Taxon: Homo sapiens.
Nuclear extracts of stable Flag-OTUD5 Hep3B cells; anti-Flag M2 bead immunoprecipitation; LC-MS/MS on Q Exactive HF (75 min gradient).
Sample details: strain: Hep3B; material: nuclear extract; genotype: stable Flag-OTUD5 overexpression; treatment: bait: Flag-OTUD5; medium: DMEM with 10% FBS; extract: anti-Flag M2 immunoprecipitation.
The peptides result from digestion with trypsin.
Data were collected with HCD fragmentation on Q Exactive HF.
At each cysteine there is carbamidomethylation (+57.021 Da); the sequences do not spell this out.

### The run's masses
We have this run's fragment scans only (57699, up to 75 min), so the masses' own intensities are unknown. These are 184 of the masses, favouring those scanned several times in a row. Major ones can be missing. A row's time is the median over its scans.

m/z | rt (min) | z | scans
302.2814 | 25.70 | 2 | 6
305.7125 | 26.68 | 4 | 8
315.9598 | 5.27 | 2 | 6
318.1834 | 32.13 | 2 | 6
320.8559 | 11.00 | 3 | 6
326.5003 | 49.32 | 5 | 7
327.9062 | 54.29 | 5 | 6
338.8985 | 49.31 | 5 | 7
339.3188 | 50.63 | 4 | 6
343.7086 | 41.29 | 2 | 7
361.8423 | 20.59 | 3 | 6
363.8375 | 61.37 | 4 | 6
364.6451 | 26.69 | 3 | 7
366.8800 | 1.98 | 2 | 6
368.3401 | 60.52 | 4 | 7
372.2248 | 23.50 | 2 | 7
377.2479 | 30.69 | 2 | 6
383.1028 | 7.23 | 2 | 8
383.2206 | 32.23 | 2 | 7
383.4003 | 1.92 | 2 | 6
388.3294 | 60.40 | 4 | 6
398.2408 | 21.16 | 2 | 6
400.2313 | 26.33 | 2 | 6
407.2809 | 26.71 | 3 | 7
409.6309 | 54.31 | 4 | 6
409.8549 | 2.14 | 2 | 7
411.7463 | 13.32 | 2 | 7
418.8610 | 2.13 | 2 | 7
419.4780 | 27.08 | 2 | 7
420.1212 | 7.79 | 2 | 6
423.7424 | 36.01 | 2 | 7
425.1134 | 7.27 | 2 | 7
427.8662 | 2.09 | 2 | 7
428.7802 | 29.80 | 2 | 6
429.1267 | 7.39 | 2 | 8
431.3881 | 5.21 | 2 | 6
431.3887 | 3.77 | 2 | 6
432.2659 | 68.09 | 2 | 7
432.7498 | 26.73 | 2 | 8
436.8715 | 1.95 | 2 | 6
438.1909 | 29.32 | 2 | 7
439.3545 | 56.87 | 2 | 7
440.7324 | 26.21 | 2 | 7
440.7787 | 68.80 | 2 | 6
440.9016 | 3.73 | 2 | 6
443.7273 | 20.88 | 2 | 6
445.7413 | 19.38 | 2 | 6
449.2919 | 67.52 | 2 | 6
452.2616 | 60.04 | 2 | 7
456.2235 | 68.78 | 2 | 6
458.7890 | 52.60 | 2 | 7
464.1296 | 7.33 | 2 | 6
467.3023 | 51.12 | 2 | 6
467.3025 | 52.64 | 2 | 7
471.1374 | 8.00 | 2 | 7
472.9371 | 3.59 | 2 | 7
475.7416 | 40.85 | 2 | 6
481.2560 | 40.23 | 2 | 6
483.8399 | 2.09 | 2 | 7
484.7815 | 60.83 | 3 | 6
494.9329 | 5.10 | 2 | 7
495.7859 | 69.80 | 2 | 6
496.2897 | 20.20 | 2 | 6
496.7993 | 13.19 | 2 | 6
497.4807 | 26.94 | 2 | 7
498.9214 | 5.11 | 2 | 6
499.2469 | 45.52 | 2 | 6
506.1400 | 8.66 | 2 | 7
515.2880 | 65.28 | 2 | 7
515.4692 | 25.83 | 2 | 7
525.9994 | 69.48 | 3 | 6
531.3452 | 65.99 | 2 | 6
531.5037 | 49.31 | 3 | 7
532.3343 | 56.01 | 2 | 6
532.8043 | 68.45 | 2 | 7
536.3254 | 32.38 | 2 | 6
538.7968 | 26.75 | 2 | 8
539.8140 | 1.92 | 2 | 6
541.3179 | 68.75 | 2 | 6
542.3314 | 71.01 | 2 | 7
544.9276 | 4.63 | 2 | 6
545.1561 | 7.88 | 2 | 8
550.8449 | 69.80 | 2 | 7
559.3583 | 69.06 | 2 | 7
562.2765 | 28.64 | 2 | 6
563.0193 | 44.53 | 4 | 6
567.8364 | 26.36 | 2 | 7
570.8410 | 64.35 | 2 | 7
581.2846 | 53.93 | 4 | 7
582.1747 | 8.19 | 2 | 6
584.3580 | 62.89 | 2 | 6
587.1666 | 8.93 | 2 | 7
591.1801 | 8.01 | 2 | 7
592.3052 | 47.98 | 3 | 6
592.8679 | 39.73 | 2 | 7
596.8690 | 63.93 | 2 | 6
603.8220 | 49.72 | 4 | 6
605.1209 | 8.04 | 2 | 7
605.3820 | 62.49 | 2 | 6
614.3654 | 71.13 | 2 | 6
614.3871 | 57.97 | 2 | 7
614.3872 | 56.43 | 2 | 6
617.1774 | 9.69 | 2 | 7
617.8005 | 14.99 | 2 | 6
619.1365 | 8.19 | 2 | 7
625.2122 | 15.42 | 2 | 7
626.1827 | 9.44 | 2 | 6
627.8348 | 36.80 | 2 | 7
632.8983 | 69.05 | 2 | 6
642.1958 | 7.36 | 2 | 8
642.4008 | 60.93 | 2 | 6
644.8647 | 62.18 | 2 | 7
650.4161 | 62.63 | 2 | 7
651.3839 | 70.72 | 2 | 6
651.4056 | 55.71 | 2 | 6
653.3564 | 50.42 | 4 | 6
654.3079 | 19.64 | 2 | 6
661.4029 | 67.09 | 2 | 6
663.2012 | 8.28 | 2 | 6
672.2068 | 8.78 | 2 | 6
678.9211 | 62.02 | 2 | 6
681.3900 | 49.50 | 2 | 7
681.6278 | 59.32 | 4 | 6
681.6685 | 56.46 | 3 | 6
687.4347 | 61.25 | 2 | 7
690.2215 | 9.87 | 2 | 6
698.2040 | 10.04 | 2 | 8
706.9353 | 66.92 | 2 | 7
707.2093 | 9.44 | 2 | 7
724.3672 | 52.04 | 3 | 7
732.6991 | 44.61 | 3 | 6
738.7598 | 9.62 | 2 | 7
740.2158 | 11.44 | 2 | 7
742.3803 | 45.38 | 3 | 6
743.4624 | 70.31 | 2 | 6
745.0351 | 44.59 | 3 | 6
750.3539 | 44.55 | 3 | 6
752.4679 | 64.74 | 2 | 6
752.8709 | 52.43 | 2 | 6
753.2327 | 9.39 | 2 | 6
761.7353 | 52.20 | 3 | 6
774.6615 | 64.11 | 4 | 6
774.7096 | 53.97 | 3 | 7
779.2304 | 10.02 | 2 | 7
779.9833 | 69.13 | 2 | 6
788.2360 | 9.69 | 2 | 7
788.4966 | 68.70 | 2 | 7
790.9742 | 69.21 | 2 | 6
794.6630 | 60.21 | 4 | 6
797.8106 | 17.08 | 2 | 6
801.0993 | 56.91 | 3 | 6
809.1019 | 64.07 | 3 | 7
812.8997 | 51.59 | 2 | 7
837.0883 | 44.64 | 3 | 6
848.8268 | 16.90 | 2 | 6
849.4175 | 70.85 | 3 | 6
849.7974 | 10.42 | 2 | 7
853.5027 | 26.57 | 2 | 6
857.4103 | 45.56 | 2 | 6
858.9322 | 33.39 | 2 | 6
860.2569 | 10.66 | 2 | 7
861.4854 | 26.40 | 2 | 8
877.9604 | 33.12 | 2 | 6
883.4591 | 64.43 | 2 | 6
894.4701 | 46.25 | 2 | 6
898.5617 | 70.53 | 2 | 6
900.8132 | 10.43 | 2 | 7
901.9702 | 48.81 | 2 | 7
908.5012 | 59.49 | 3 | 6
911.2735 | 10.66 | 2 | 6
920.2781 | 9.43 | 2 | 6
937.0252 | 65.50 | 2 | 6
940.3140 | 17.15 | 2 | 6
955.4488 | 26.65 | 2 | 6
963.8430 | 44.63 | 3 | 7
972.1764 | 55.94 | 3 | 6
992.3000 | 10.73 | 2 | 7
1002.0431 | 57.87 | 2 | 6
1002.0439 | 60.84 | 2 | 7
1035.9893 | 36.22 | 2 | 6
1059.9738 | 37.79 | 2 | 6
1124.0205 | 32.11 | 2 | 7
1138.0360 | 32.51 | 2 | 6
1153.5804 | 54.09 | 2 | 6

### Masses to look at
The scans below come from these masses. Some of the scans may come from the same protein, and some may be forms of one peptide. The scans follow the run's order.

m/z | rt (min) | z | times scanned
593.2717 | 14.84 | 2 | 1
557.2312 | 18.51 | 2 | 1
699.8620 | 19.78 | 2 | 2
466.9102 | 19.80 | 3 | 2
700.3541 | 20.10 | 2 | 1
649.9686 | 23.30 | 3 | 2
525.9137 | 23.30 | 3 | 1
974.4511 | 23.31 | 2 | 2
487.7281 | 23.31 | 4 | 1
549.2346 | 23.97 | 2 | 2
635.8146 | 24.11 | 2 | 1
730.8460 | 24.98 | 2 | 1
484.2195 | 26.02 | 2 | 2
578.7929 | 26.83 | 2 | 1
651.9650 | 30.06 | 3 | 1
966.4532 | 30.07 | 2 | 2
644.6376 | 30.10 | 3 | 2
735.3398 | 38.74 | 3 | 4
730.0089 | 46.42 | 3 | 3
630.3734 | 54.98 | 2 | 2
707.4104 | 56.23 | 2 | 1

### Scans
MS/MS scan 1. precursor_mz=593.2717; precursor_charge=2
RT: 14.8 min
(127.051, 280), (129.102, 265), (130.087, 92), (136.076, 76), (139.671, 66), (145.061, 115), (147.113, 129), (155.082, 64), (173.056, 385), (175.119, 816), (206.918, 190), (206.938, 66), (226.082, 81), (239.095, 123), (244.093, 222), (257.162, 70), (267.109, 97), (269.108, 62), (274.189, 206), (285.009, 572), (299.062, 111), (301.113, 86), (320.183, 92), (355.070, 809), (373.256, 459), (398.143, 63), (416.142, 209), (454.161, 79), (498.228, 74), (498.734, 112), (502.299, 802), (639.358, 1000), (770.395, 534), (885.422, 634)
Suggested sequence: GDQDMHEVVR
Probability correct: 99%
Source protein: OTU domain-containing protein 5 (OTUD5, Q96G74)
Explained peaks: a2 (145.061), b2 (173.056), y1 (175.119), int(DQ) (244.093), y2-NH3 (257.162), int(HE) (267.109), int(MH) (269.108), y2 (274.189), b3 (301.113), y5++ (320.183), y3 (373.256), b7-H2O++ (398.143), b4 (416.142), y8-NH3++ (498.734), y4 (502.299), y5 (639.358), y6 (770.395), y7 (885.422)

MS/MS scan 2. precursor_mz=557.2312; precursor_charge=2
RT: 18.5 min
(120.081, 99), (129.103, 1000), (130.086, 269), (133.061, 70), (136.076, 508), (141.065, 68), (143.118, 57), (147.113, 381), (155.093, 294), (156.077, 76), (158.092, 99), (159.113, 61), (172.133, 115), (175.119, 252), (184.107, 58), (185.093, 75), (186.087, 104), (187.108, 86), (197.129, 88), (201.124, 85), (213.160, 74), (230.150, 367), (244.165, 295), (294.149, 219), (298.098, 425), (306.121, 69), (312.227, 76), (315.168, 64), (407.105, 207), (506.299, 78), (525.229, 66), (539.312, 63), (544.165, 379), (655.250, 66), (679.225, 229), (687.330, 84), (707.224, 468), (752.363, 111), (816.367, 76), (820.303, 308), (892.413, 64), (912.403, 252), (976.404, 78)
Suggested sequence: HCMDYLM(ox)K
Probability correct: 99%
Source protein: OTU domain-containing protein 5 (OTUD5, Q96G74)
Explained peaks: y1-H2O (129.103), y1-NH3 (130.086), imm Y (136.076), y1 (147.113), y2-CH4SO (230.150), y2 (294.149), b2 (298.098), int(CMD) (407.105), y4-CH4SO (506.299), p-CH4SO++ (525.229), b4 (544.165), b5 (707.224), y6-CH4SO (752.363), y6 (816.367), b6 (820.303), y7 (976.404)

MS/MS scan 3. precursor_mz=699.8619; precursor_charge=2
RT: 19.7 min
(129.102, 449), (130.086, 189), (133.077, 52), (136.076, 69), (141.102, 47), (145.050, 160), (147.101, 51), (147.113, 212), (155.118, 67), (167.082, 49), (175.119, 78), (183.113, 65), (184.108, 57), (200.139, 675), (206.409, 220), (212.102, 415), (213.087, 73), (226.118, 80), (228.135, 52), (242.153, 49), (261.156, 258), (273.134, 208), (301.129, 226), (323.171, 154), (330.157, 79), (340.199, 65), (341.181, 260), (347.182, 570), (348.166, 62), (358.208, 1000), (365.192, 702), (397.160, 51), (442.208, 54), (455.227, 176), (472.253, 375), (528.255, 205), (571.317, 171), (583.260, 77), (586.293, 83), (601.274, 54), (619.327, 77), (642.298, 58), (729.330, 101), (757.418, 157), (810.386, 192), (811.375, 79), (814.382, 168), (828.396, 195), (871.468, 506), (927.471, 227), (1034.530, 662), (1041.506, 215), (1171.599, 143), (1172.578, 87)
Suggested sequence: NIHYNSVVNPNK
Probability correct: 99%
Source protein: OTU domain-containing protein 5 (OTUD5, Q96G74)
Explained peaks: y1-H2O (129.102), y1-NH3 (130.086), imm Y (136.076), y1 (147.113), int(NP-CO) (184.108), a2 (200.139), int(NP) (212.102), b2 (228.135), y2 (261.156), int(HY-CO) (273.134), int(HY) (301.129), y3-H2O (340.199), y3-NH3 (341.181), b3-H2O (347.182), b3-NH3 (348.166), y3 (358.208), b3 (365.192), y4-NH3 (455.227), y4 (472.253), b4 (528.255), y5 (571.317), y10++ (586.293), b5 (642.298), b6 (729.330), y7 (757.418), b7-H2O (810.386), b7-NH3 (811.375), b7 (828.396), y8 (871.468), b8 (927.471), y9 (1034.530), b9 (1041.506), y10 (1171.599)

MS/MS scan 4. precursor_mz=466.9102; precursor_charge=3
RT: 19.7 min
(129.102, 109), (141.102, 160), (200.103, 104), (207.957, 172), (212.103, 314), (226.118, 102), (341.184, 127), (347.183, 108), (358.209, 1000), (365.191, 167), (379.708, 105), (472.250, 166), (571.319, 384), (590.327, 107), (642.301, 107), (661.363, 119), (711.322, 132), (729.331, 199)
Same neutral mass as scan 3, at another charge and at about the same time. Recurring here: scan 3's b3, b5, b6, y3, y4 and y5.
Suggested sequence: NIHYNSVVNPNK
Probability correct: 99%
Source protein: OTU domain-containing protein 5 (OTUD5, Q96G74)
Explained peaks: y1-H2O (129.102), int(NP) (212.103), y3-NH3 (341.184), b3-H2O (347.183), y3 (358.209), b3 (365.191), y4 (472.250), y5 (571.319), b5 (642.301), b6-H2O (711.322), b6 (729.331)

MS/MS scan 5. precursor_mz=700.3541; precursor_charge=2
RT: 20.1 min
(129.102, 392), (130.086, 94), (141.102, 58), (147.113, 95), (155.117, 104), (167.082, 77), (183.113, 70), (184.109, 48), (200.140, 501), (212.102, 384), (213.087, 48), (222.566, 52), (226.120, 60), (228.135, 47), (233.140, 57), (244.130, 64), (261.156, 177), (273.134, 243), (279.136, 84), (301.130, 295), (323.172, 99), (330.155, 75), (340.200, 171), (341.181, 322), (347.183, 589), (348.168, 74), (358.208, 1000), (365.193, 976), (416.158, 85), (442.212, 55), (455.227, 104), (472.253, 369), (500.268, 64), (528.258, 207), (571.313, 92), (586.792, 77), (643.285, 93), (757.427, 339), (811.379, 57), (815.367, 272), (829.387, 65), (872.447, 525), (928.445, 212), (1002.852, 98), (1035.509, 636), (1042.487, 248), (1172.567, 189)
Compared with scan 3, the neutral mass is about 0.98 Da heavier. Recurring here: that scan's b3, b4, y1, y2, y3, y4, y5 and y7. Shifted by that mass: that scan's b5 to 643.285, b7 to 829.387, b8 to 928.445, b9 to 1042.487, y8 to 872.447.
Suggested sequence: NIHYN(deam)SVVNPNK
Probability correct: 99%
Source protein: OTU domain-containing protein 5 (OTUD5, Q96G74)
Explained peaks: y1-H2O (129.102), y1-NH3 (130.086), y1 (147.113), int(NP-CO) (184.109), a2 (200.140), int(NP) (212.102), b2 (228.135), y2-NH3 (244.130), y2 (261.156), int(HY-CO) (273.134), int(HY) (301.130), y3-H2O (340.200), y3-NH3 (341.181), b3-H2O (347.183), b3-NH3 (348.168), y3 (358.208), b3 (365.193), int(HYN(deam)) (416.158), y4-NH3 (455.227), y4 (472.253), b4 (528.258), y5 (571.313), y10++ (586.792), b5 (643.285), y7 (757.427), b7-H2O (811.379), b7 (829.387), y8 (872.447), b8 (928.445), y9 (1035.509), b9 (1042.487), y10 (1172.567)

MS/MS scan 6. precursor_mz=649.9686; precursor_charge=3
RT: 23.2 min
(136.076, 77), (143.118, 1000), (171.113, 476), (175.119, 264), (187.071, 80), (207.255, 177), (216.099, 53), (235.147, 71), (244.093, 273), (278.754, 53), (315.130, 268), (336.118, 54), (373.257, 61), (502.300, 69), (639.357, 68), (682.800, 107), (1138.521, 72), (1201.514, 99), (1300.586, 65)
Relative to scan 1, the neutral mass is about 762.36 Da heavier. Shared peaks include that scan's y1, y3, y4 and y5.
Suggested sequence: AVADQVYGDQDM(ox)HEVVR
Probability correct: 90%
Source protein: OTU domain-containing protein 5 (OTUD5, Q96G74)
Explained peaks: imm Y (136.076), a2 (143.118), b2 (171.113), y1 (175.119), int(AD) (187.071), int(DQ-CO) (216.099), int(DQ) (244.093), int(ADQ) (315.130), int(YGD) (336.118), y3 (373.257), y4 (502.300), y5 (639.357), y11++ (682.800), y10 (1201.514), y11-CH4SO (1300.586)

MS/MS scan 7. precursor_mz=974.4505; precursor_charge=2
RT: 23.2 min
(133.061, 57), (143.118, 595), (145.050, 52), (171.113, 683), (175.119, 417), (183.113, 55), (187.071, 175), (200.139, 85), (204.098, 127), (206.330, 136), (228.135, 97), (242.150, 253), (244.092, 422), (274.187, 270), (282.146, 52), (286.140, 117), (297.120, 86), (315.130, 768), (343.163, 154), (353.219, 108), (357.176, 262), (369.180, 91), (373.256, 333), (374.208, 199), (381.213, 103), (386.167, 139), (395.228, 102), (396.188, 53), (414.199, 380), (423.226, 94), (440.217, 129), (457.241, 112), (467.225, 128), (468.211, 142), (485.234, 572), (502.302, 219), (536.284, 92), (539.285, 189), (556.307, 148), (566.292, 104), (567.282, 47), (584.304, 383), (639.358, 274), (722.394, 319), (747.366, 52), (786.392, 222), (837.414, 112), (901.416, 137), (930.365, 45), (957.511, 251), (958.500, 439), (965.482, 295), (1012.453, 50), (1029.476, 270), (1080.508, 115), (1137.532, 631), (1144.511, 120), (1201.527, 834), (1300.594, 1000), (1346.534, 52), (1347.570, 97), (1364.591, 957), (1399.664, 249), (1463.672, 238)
The same neutral mass as scan 6, in a different charge state and at about the same time. Shared peaks include scan 6's b2, y1, y3, y4, y5 and y10.
Suggested sequence: AVADQVYGDQDM(ox)HEVVR
Probability correct: 99%
Source protein: OTU domain-containing protein 5 (OTUD5, Q96G74)
Explained peaks: a2 (143.118), b2 (171.113), y1 (175.119), int(AD) (187.071), int(QV-CO) (200.139), int(QV) (228.135), b3 (242.150), int(DQ) (244.092), y2 (274.187), int(VAD) (286.140), int(ADQ) (315.130), int(DQV) (343.163), b4 (357.176), y3 (373.256), int(VADQ) (414.199), a5 (457.241), b5-H2O (467.225), b5-NH3 (468.211), b5 (485.234), y4 (502.302), a6 (556.307), b6-H2O (566.292), b6-NH3 (567.282), b6 (584.304), y5 (639.358), y6-CH4SO (722.394), b7 (747.366), y6 (786.392), y7 (901.416), y8-CH4SO (965.482), y8-NH3 (1012.453), y8 (1029.476), y9-CH4SO (1080.508), y10-CH4SO (1137.532), y9 (1144.511), y10 (1201.527), y11-CH4SO (1300.594), y11-NH3 (1347.570), y11 (1364.591), y12-CH4SO (1399.664)

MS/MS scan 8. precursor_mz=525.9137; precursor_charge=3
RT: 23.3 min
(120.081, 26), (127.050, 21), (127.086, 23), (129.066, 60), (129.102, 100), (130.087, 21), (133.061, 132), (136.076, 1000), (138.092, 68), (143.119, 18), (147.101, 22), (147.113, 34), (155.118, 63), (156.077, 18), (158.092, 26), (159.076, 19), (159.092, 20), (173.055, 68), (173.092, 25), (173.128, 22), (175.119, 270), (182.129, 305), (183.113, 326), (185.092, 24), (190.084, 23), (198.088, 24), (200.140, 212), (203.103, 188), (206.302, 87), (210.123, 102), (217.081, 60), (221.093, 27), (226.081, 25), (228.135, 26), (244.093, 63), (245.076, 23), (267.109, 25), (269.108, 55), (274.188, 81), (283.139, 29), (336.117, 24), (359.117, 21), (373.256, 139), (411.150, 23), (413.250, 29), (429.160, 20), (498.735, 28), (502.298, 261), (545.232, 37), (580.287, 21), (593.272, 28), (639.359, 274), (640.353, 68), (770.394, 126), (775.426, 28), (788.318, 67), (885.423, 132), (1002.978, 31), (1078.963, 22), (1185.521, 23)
Compared with scan 1, the neutral mass is about 390.19 Da heavier. Shared peaks include that scan's y1, y2, y3, y4, y5, y6 and y7.
Suggested sequence: QVYGDQDMHEVVR
Probability correct: 99%
Source protein: OTU domain-containing protein 5 (OTUD5, Q96G74)
Explained peaks: imm Y (136.076), y1-NH3 (158.092), int(GD) (173.055), y1 (175.119), a2 (200.140), b2-H2O (210.123), int(YG) (221.093), b2 (228.135), int(DQ) (244.093), int(HE) (267.109), int(MH) (269.108), y2 (274.188), int(YGD) (336.117), int(DQD) (359.117), y3 (373.256), y8-NH3++ (498.735), y4 (502.298), b5-H2O (545.232), y10++ (593.272), y5 (639.359), y6 (770.394), b7-H2O (788.318), y7 (885.423), y10 (1185.521)

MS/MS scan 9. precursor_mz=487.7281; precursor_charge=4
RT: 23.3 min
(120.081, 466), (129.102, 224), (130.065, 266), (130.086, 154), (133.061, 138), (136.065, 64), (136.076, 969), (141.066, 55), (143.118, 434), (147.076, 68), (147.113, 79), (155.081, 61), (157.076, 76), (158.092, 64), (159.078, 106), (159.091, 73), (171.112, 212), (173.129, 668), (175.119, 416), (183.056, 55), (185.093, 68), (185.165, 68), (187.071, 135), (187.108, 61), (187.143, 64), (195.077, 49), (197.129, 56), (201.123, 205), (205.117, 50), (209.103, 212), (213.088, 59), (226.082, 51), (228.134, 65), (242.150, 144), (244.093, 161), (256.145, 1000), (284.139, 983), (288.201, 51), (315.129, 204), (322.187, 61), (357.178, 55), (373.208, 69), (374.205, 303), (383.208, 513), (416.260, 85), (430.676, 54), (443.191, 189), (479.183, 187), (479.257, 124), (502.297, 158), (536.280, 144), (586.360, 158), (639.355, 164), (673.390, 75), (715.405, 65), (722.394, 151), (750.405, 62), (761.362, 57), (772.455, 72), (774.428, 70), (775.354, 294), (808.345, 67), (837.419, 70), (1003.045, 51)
Same neutral mass as scan 6, in a different charge state and at about the same time. The peaks in common include that scan's b2, y1, y4 and y5.
Suggested sequence: AVADQVYGDQDM(ox)HEVVR
Probability correct: 90%
Source protein: OTU domain-containing protein 5 (OTUD5, Q96G74)
Explained peaks: imm Y (136.076), a2 (143.118), y1-NH3 (158.092), b2 (171.112), y1 (175.119), b3 (242.150), int(ADQ) (315.129), b4 (357.178), y4 (502.297), y5 (639.355), y6-CH4SO (722.394), y7-CH4SO (837.419)

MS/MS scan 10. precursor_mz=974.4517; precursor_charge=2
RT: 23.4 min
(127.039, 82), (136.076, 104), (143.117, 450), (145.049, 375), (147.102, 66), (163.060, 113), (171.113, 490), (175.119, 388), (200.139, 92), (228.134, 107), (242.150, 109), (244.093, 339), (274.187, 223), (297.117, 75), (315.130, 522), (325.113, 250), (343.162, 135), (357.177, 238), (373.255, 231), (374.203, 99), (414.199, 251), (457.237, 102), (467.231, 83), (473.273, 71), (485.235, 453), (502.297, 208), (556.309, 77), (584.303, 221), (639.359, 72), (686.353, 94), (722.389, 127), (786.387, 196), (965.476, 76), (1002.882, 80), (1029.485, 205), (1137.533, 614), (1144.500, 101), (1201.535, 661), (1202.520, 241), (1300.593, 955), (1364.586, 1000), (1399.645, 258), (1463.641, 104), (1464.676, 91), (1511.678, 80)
Same precursor as scan 7 and at about the same time. Shared peaks include that scan's y3, y4, y5, y6, y8, y9, y10 and y11.
Suggested sequence: AVADQVYGDQDM(ox)HEVVR
Probability correct: 99%
Source protein: OTU domain-containing protein 5 (OTUD5, Q96G74)
Explained peaks: imm Y (136.076), a2 (143.117), b2 (171.113), y1 (175.119), int(QV-CO) (200.139), int(QV) (228.134), b3 (242.150), int(DQ) (244.093), y2 (274.187), int(ADQ) (315.130), int(DQV) (343.162), b4 (357.177), y3 (373.255), int(VADQ) (414.199), a5 (457.237), b5-H2O (467.231), b5 (485.235), y4 (502.297), a6 (556.309), b6 (584.303), y5 (639.359), y6-CH4SO (722.389), y6 (786.387), y8-CH4SO (965.476), y8 (1029.485), y10-CH4SO (1137.533), y9 (1144.500), y10 (1201.535), y11-CH4SO (1300.593), y11 (1364.586), y12 (1463.641)

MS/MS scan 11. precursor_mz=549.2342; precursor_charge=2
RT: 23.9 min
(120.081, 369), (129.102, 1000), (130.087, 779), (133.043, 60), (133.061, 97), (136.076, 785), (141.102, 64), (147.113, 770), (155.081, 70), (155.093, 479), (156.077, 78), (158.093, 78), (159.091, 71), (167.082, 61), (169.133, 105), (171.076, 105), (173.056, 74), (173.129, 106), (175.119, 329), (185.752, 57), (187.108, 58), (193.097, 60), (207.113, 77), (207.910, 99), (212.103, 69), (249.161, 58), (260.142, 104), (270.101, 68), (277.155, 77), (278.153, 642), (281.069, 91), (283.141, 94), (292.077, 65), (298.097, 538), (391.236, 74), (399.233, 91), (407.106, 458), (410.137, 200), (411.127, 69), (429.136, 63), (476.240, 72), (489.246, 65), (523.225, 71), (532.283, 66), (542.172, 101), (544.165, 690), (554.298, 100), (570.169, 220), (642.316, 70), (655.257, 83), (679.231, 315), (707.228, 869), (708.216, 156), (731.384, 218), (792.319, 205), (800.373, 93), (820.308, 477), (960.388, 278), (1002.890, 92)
Against scan 2, this peptide measures about 15.99 Da lighter. Recurring here: scan 2's b2, b4, b5, b6 and y1. Moved by the same mass: scan 2's y2 to 278.153, y6 to 800.373, y7 to 960.388.
Suggested sequence: HCMDYLMK
Probability correct: 99%
Source protein: OTU domain-containing protein 5 (OTUD5, Q96G74)
Explained peaks: y1-H2O (129.102), y1-NH3 (130.087), imm C(cam) (133.043), imm Y (136.076), y1 (147.113), int(YL-CO) (249.161), y2-H2O (260.142), a2 (270.101), int(YL) (277.155), y2 (278.153), int(CM) (292.077), b2 (298.097), y3 (391.236), int(CMD) (407.106), int(MDY) (410.137), b3-H2O (411.127), b3 (429.136), b4 (544.165), y4 (554.298), int(CMDY) (570.169), a5 (679.231), b5 (707.228), a6 (792.319), y6 (800.373), b6 (820.308), y7 (960.388)

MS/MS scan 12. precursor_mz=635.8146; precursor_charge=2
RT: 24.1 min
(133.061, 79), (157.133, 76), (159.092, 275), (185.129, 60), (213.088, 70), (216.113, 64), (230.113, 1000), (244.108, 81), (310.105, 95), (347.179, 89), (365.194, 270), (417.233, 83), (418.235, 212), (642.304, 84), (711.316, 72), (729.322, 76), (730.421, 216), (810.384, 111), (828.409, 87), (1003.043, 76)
Relative to scan 4, this peptide measures about 128.09 Da lighter. Recurring here: that scan's b3, b5 and b6. Shifted by that mass: scan 4's y3 to 230.113 (y2 here).
Suggested sequence: NIHYNSVVNPN
Probability correct: 99%
Source protein: OTU domain-containing protein 5 (OTUD5, Q96G74)
Explained peaks: y1 (133.061), y2-NH3 (213.088), y2 (230.113), b3-H2O (347.179), b3 (365.194), b5 (642.304), b6-H2O (711.316), b6 (729.322), b7-H2O (810.384), b7 (828.409)

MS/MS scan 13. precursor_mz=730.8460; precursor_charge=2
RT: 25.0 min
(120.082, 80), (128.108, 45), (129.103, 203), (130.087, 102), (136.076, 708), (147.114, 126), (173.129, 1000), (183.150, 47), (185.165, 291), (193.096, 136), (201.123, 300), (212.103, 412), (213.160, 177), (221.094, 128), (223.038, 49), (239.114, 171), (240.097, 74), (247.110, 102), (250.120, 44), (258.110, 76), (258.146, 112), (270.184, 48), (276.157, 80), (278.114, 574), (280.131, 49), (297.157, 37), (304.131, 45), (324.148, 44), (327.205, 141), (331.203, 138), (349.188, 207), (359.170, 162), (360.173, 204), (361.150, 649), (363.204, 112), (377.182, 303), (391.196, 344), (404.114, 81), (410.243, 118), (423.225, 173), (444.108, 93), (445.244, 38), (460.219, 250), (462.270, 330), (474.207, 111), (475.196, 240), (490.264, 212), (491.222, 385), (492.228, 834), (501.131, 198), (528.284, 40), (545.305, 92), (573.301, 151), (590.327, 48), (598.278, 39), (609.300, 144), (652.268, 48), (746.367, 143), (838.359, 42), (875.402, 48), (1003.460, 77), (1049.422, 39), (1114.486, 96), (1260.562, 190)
Suggested sequence: TVEQQEHWFEK
Probability correct: 99%
Source protein: OTU domain-containing protein 5 (OTUD5, Q96G74)
Explained peaks: imm F (120.082), y1-H2O (129.103), y1-NH3 (130.087), y1 (147.114), a2 (173.129), b2 (201.123), y2-H2O (258.146), y2 (276.157), y3 (423.225), y4 (609.300), y5 (746.367), y6 (875.402), y7 (1003.460), y8-NH3 (1114.486), y9 (1260.562)

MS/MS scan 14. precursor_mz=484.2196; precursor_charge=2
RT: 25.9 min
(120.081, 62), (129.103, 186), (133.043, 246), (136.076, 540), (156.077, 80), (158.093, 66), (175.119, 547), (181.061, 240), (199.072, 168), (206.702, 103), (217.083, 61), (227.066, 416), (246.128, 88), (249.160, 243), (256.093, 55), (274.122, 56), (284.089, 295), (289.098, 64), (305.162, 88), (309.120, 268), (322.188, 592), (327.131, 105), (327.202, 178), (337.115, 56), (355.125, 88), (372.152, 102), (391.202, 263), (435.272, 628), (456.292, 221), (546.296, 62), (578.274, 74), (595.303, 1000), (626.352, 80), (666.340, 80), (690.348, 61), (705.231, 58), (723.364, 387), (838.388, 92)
Suggested sequence: EDGACLFR
Probability correct: 99%
Source protein: OTU domain-containing protein 5 (OTUD5, Q96G74)
Explained peaks: imm F (120.081), imm C(cam) (133.043), y1-NH3 (158.093), y1 (175.119), a2 (217.083), b2-H2O (227.066), int(CL-CO) (246.128), int(CL) (274.122), b3-H2O (284.089), int(GAC) (289.098), y2-NH3 (305.162), y2 (322.188), b4-H2O (355.125), y3 (435.272), y4-NH3 (578.274), y4 (595.303), y5 (666.340), y6 (723.364), y7 (838.388)

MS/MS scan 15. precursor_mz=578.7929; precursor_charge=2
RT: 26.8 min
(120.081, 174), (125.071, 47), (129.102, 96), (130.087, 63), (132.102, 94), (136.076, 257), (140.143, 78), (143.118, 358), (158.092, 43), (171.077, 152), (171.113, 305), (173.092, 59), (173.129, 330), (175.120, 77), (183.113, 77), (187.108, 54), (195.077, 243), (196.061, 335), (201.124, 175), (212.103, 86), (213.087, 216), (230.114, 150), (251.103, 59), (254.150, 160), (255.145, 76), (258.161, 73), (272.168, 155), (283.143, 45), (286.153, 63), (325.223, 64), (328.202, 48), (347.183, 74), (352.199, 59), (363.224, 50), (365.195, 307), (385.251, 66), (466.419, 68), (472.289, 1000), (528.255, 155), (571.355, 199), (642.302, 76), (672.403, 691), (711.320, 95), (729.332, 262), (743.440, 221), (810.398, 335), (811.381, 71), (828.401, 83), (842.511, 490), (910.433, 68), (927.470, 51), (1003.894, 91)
Against scan 12, the neutral mass is about 114.04 Da lighter. The peaks in common include scan 12's b3, b5, b6 and b7.
Suggested sequence: NIHYNSVVNP
Probability correct: 99%
Source protein: OTU domain-containing protein 5 (OTUD5, Q96G74)
Explained peaks: imm Y (136.076), y2-H2O (212.103), y2-NH3 (213.087), y2 (230.114), b3-H2O (347.183), b3 (365.195), b4 (528.255), b5 (642.302), b6-H2O (711.320), b6 (729.332), b7-H2O (810.398), b7-NH3 (811.381), b7 (828.401), b8 (927.470)

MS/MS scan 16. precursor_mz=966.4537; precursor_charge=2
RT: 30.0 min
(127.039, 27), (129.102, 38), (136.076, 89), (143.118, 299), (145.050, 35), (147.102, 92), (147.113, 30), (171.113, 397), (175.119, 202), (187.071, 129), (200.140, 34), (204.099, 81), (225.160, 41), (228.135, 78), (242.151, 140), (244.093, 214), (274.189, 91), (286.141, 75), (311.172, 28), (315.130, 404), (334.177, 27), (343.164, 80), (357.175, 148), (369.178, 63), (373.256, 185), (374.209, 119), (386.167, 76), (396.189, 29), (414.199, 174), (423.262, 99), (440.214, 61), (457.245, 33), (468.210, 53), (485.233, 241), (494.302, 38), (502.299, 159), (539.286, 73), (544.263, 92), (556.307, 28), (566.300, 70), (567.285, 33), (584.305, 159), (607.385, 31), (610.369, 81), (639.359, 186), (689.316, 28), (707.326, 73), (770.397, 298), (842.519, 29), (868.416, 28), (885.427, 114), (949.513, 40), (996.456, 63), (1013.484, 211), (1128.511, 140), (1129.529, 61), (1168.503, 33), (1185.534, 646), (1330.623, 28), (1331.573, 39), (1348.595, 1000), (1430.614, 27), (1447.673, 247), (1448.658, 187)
Against scan 9, the neutral mass is about 15.99 Da lighter. Recurring here: scan 9's b2, b3, b4, y1, y4 and y5.
Suggested sequence: AVADQVYGDQDMHEVVR
Probability correct: 99%
Source protein: OTU domain-containing protein 5 (OTUD5, Q96G74)
Explained peaks: imm Y (136.076), a2 (143.118), b2 (171.113), y1 (175.119), int(AD) (187.071), int(QV-CO) (200.140), int(QV) (228.135), b3 (242.151), int(DQ) (244.093), y2 (274.189), int(VAD) (286.141), int(ADQ) (315.130), int(DQV) (343.164), b4 (357.175), y3 (373.256), int(VADQ) (414.199), b5-NH3 (468.210), b5 (485.233), y4 (502.299), a6 (556.307), b6-H2O (566.300), b6 (584.305), y5 (639.359), y6 (770.397), y7 (885.427), y8-NH3 (996.456), y8 (1013.484), y9 (1128.511), y10-NH3 (1168.503), y10 (1185.534), y11-NH3 (1331.573), y11 (1348.595), b13 (1430.614), y12 (1447.673)

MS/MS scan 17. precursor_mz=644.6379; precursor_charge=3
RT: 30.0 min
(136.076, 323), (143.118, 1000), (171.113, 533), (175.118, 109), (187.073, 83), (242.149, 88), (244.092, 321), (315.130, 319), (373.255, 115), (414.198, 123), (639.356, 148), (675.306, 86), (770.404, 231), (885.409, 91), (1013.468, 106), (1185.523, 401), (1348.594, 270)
Same neutral mass as scan 16, at another charge and at about the same time. Recurring here: scan 16's y1, y3, y5, y6, y7, y8, y10 and y11.
Suggested sequence: AVADQVYGDQDMHEVVR
Probability correct: 99%
Source protein: OTU domain-containing protein 5 (OTUD5, Q96G74)
Explained peaks: imm Y (136.076), a2 (143.118), b2 (171.113), y1 (175.118), int(AD) (187.073), b3 (242.149), int(DQ) (244.092), int(ADQ) (315.130), y3 (373.255), int(VADQ) (414.198), y5 (639.356), y6 (770.404), y7 (885.409), y8 (1013.468), y10 (1185.523), y11 (1348.594)

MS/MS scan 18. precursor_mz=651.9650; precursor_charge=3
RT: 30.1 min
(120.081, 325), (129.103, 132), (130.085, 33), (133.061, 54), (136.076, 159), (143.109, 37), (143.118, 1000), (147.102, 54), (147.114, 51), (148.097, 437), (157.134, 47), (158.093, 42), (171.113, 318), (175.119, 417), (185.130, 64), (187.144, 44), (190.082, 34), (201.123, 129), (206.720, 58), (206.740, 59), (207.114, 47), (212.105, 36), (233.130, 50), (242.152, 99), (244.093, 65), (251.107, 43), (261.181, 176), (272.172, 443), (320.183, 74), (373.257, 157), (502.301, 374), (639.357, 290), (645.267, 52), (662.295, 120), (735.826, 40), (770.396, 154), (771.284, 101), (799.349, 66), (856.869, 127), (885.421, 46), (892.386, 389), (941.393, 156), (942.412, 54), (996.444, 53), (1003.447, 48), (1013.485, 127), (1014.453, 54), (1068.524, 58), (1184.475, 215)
Compared with scan 16, this peptide measures about 21.98 Da heavier. The peaks in common include that scan's b3, y1, y3, y4, y5, y6, y7 and y8.
Suggested sequence: AVADQVYGDQDMHEVVR and a sodium ion in place of a proton (+21.982 Da), position not fixed by the fragments
Probability correct: 90%
Source protein: OTU domain-containing protein 5 (OTUD5, Q96G74)
Explained peaks: imm Y (136.076), a2 (143.118), y1-NH3 (158.093), b2 (171.113), y1 (175.119), b3 (242.152), int(DQ) (244.093), y5++ (320.183), y3 (373.257), y4 (502.301), y5 (639.357), y6 (770.396), y13++ (799.349), y14++ (856.869), y7 (885.421), y15++ (892.386), b9 (941.393), y8 (1013.485), b11 (1184.475)

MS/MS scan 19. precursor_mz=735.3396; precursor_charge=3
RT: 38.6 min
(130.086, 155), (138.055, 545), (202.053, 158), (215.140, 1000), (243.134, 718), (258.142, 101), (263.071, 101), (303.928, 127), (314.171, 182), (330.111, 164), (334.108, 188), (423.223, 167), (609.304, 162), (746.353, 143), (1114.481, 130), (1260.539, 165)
Suggested sequence: IEAM(ox)DPATVEQQEHWFEK
Probability correct: 90%
Source protein: OTU domain-containing protein 5 (OTUD5, Q96G74)
Explained peaks: y1-NH3 (130.086), a2 (215.140), b2 (243.134), y2-H2O (258.142), int(M(ox)D) (263.071), b3 (314.171), int(AM(ox)D) (334.108), y3 (423.223), y4 (609.304)

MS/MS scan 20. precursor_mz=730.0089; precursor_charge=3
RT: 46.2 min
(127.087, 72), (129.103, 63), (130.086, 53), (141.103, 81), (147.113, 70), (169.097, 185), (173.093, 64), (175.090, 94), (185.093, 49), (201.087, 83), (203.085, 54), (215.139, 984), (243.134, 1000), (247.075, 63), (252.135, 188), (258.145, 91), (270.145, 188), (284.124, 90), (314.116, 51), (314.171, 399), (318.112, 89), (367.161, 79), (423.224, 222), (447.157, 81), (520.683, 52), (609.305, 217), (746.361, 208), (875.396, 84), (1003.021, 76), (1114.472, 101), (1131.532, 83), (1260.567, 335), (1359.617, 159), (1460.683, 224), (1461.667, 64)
Compared with scan 19, the neutral mass is about 15.99 Da lighter. Recurring here: scan 19's b2, b3, y3 and y4.
Suggested sequence: IEAMDPATVEQQEHWFEK
Probability correct: 99%
Source protein: OTU domain-containing protein 5 (OTUD5, Q96G74)
Explained peaks: y1-H2O (129.103), y1-NH3 (130.086), int(PA-CO) (141.103), y1 (147.113), int(PA) (169.097), int(AT) (173.093), int(AM-CO) (175.090), int(EA) (201.087), int(AM) (203.085), a2 (215.139), b2 (243.134), int(MD) (247.075), int(PAT-H2O) (252.135), y2-H2O (258.145), int(PAT) (270.145), int(DPA) (284.124), b3 (314.171), int(AMD) (318.112), y3 (423.224), int(EAMD) (447.157), y4 (609.305), y5 (746.361), y8 (1131.532), y9 (1260.567), y11 (1460.683)

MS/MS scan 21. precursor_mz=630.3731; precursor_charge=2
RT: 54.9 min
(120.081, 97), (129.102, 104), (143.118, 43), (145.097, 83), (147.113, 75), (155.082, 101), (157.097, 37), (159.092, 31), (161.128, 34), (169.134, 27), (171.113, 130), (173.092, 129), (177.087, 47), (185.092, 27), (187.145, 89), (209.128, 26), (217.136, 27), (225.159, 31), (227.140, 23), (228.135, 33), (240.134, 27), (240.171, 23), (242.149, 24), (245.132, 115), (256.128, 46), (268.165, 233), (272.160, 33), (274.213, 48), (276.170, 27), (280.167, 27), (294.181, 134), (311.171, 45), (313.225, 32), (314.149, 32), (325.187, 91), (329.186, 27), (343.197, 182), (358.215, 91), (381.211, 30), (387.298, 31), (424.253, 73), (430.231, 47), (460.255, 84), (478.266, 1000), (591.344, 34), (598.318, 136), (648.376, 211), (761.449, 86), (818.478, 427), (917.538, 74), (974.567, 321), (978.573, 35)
Suggested sequence: ATIGVGLGLPSFK
Probability correct: 99%
Source protein: OTU domain-containing protein 5 (OTUD5, Q96G74)
Explained peaks: imm F (120.081), y1-H2O (129.102), int(IG-CO) (143.118), a2 (145.097), y1 (147.113), b2-H2O (155.082), int(GV) (157.097), int(IG) (171.113), b2 (173.092), int(PS) (185.092), int(GLG) (228.135), b3-H2O (268.165), int(TIG) (272.160), y2-H2O (276.170), y2 (294.181), b4-H2O (325.187), b4 (343.197), y3 (381.211), b5-H2O (424.253), y4-H2O (460.255), y4 (478.266), y5 (591.344), y6 (648.376), y7 (761.449), y8 (818.478), y9 (917.538), y10 (974.567)

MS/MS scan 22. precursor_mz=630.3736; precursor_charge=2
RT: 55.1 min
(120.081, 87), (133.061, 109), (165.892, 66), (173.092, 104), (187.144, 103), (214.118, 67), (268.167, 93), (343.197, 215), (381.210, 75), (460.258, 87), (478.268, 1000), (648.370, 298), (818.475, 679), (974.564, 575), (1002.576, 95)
Same precursor as scan 21 and at about the same time. Shared peaks include scan 21's b2, b4, y3, y4, y6, y8 and y10.
Suggested sequence: ATIGVGLGLPSFK
Probability correct: 99%
Source protein: OTU domain-containing protein 5 (OTUD5, Q96G74)
Explained peaks: imm F (120.081), b2 (173.092), int(GVG) (214.118), b3-H2O (268.167), b4 (343.197), y3 (381.210), y4-H2O (460.258), y4 (478.268), y6 (648.370), y8 (818.475), y10 (974.564)

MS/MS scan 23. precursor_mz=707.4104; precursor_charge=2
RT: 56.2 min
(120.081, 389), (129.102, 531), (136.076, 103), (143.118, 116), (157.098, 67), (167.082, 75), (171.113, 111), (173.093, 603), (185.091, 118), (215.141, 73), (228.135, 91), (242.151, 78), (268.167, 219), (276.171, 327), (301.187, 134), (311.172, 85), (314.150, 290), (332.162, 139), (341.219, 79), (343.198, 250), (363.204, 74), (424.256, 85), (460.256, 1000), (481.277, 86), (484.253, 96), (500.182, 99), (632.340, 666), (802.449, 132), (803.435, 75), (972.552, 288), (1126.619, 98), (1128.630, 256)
Against scan 22, this peptide measures about 154.07 Da heavier. The peaks in common include scan 22's b2 and b4. Shifted by that mass: that scan's y4 to 632.340 (y6 here), y6 to 802.449 (y8 here), y8 to 972.552 (y10 here), y10 to 1128.630 (y12 here).
Suggested sequence: ATIGVGLGLPSFKPG
Probability correct: 99%
Source protein: OTU domain-containing protein 5 (OTUD5, Q96G74)
Explained peaks: imm F (120.081), int(GV-CO) (129.102), int(IG-CO) (143.118), int(GV) (157.098), int(PS-H2O) (167.082), int(IG) (171.113), b2 (173.093), int(PS) (185.091), int(TI) (215.141), int(GLG) (228.135), b3-H2O (268.167), int(FK) (276.171), y3 (301.187), int(PSF-H2O) (314.150), int(PSF) (332.162), int(GLGL) (341.219), b4 (343.198), int(SFK) (363.204), b5-H2O (424.256), int(PSFK) (460.256), b6-H2O (481.277), y6 (632.340), y8 (802.449), y10 (972.552), y12 (1128.630)

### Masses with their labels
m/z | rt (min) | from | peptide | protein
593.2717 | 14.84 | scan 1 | GDQDMHEVVR | OTUD5
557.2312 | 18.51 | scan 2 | HCMDYLM(ox)K | OTUD5
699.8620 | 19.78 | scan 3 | NIHYNSVVNPNK | OTUD5
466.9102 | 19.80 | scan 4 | NIHYNSVVNPNK | OTUD5
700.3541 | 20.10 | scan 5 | NIHYN(deam)SVVNPNK | OTUD5
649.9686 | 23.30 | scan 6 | AVADQVYGDQDM(ox)HEVVR | OTUD5
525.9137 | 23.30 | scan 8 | QVYGDQDMHEVVR | OTUD5
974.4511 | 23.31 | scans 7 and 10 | AVADQVYGDQDM(ox)HEVVR | OTUD5
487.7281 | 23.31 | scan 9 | AVADQVYGDQDM(ox)HEVVR | OTUD5
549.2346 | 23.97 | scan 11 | HCMDYLMK | OTUD5
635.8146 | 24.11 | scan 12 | NIHYNSVVNPN | OTUD5
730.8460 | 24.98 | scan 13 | TVEQQEHWFEK | OTUD5
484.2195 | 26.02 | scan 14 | EDGACLFR | OTUD5
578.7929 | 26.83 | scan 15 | NIHYNSVVNP | OTUD5
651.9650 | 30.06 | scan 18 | AVADQVYGDQDMHEVVR with a sodium ion in place of a proton (+21.982 Da); the site is not settled | OTUD5
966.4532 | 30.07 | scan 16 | AVADQVYGDQDMHEVVR | OTUD5
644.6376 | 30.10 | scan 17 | AVADQVYGDQDMHEVVR | OTUD5
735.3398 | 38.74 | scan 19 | IEAM(ox)DPATVEQQEHWFEK | OTUD5
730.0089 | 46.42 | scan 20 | IEAMDPATVEQQEHWFEK | OTUD5
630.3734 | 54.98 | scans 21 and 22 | ATIGVGLGLPSFK | OTUD5
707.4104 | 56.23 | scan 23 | ATIGVGLGLPSFKPG | OTUD5

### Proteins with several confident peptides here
- Scans 1, 2, 3, 4, 5, 6, 7, 8, 9, 10, 11, 12, 13, 14, 15, 16, 17, 18, 19, 20, 21, 22 and 23: 12 peptides of OTU domain-containing protein 5 (OTUD5, Q96G74). These scans cover residues 188-205, 220-244, 246-253 and 332-358 of its 571 residues.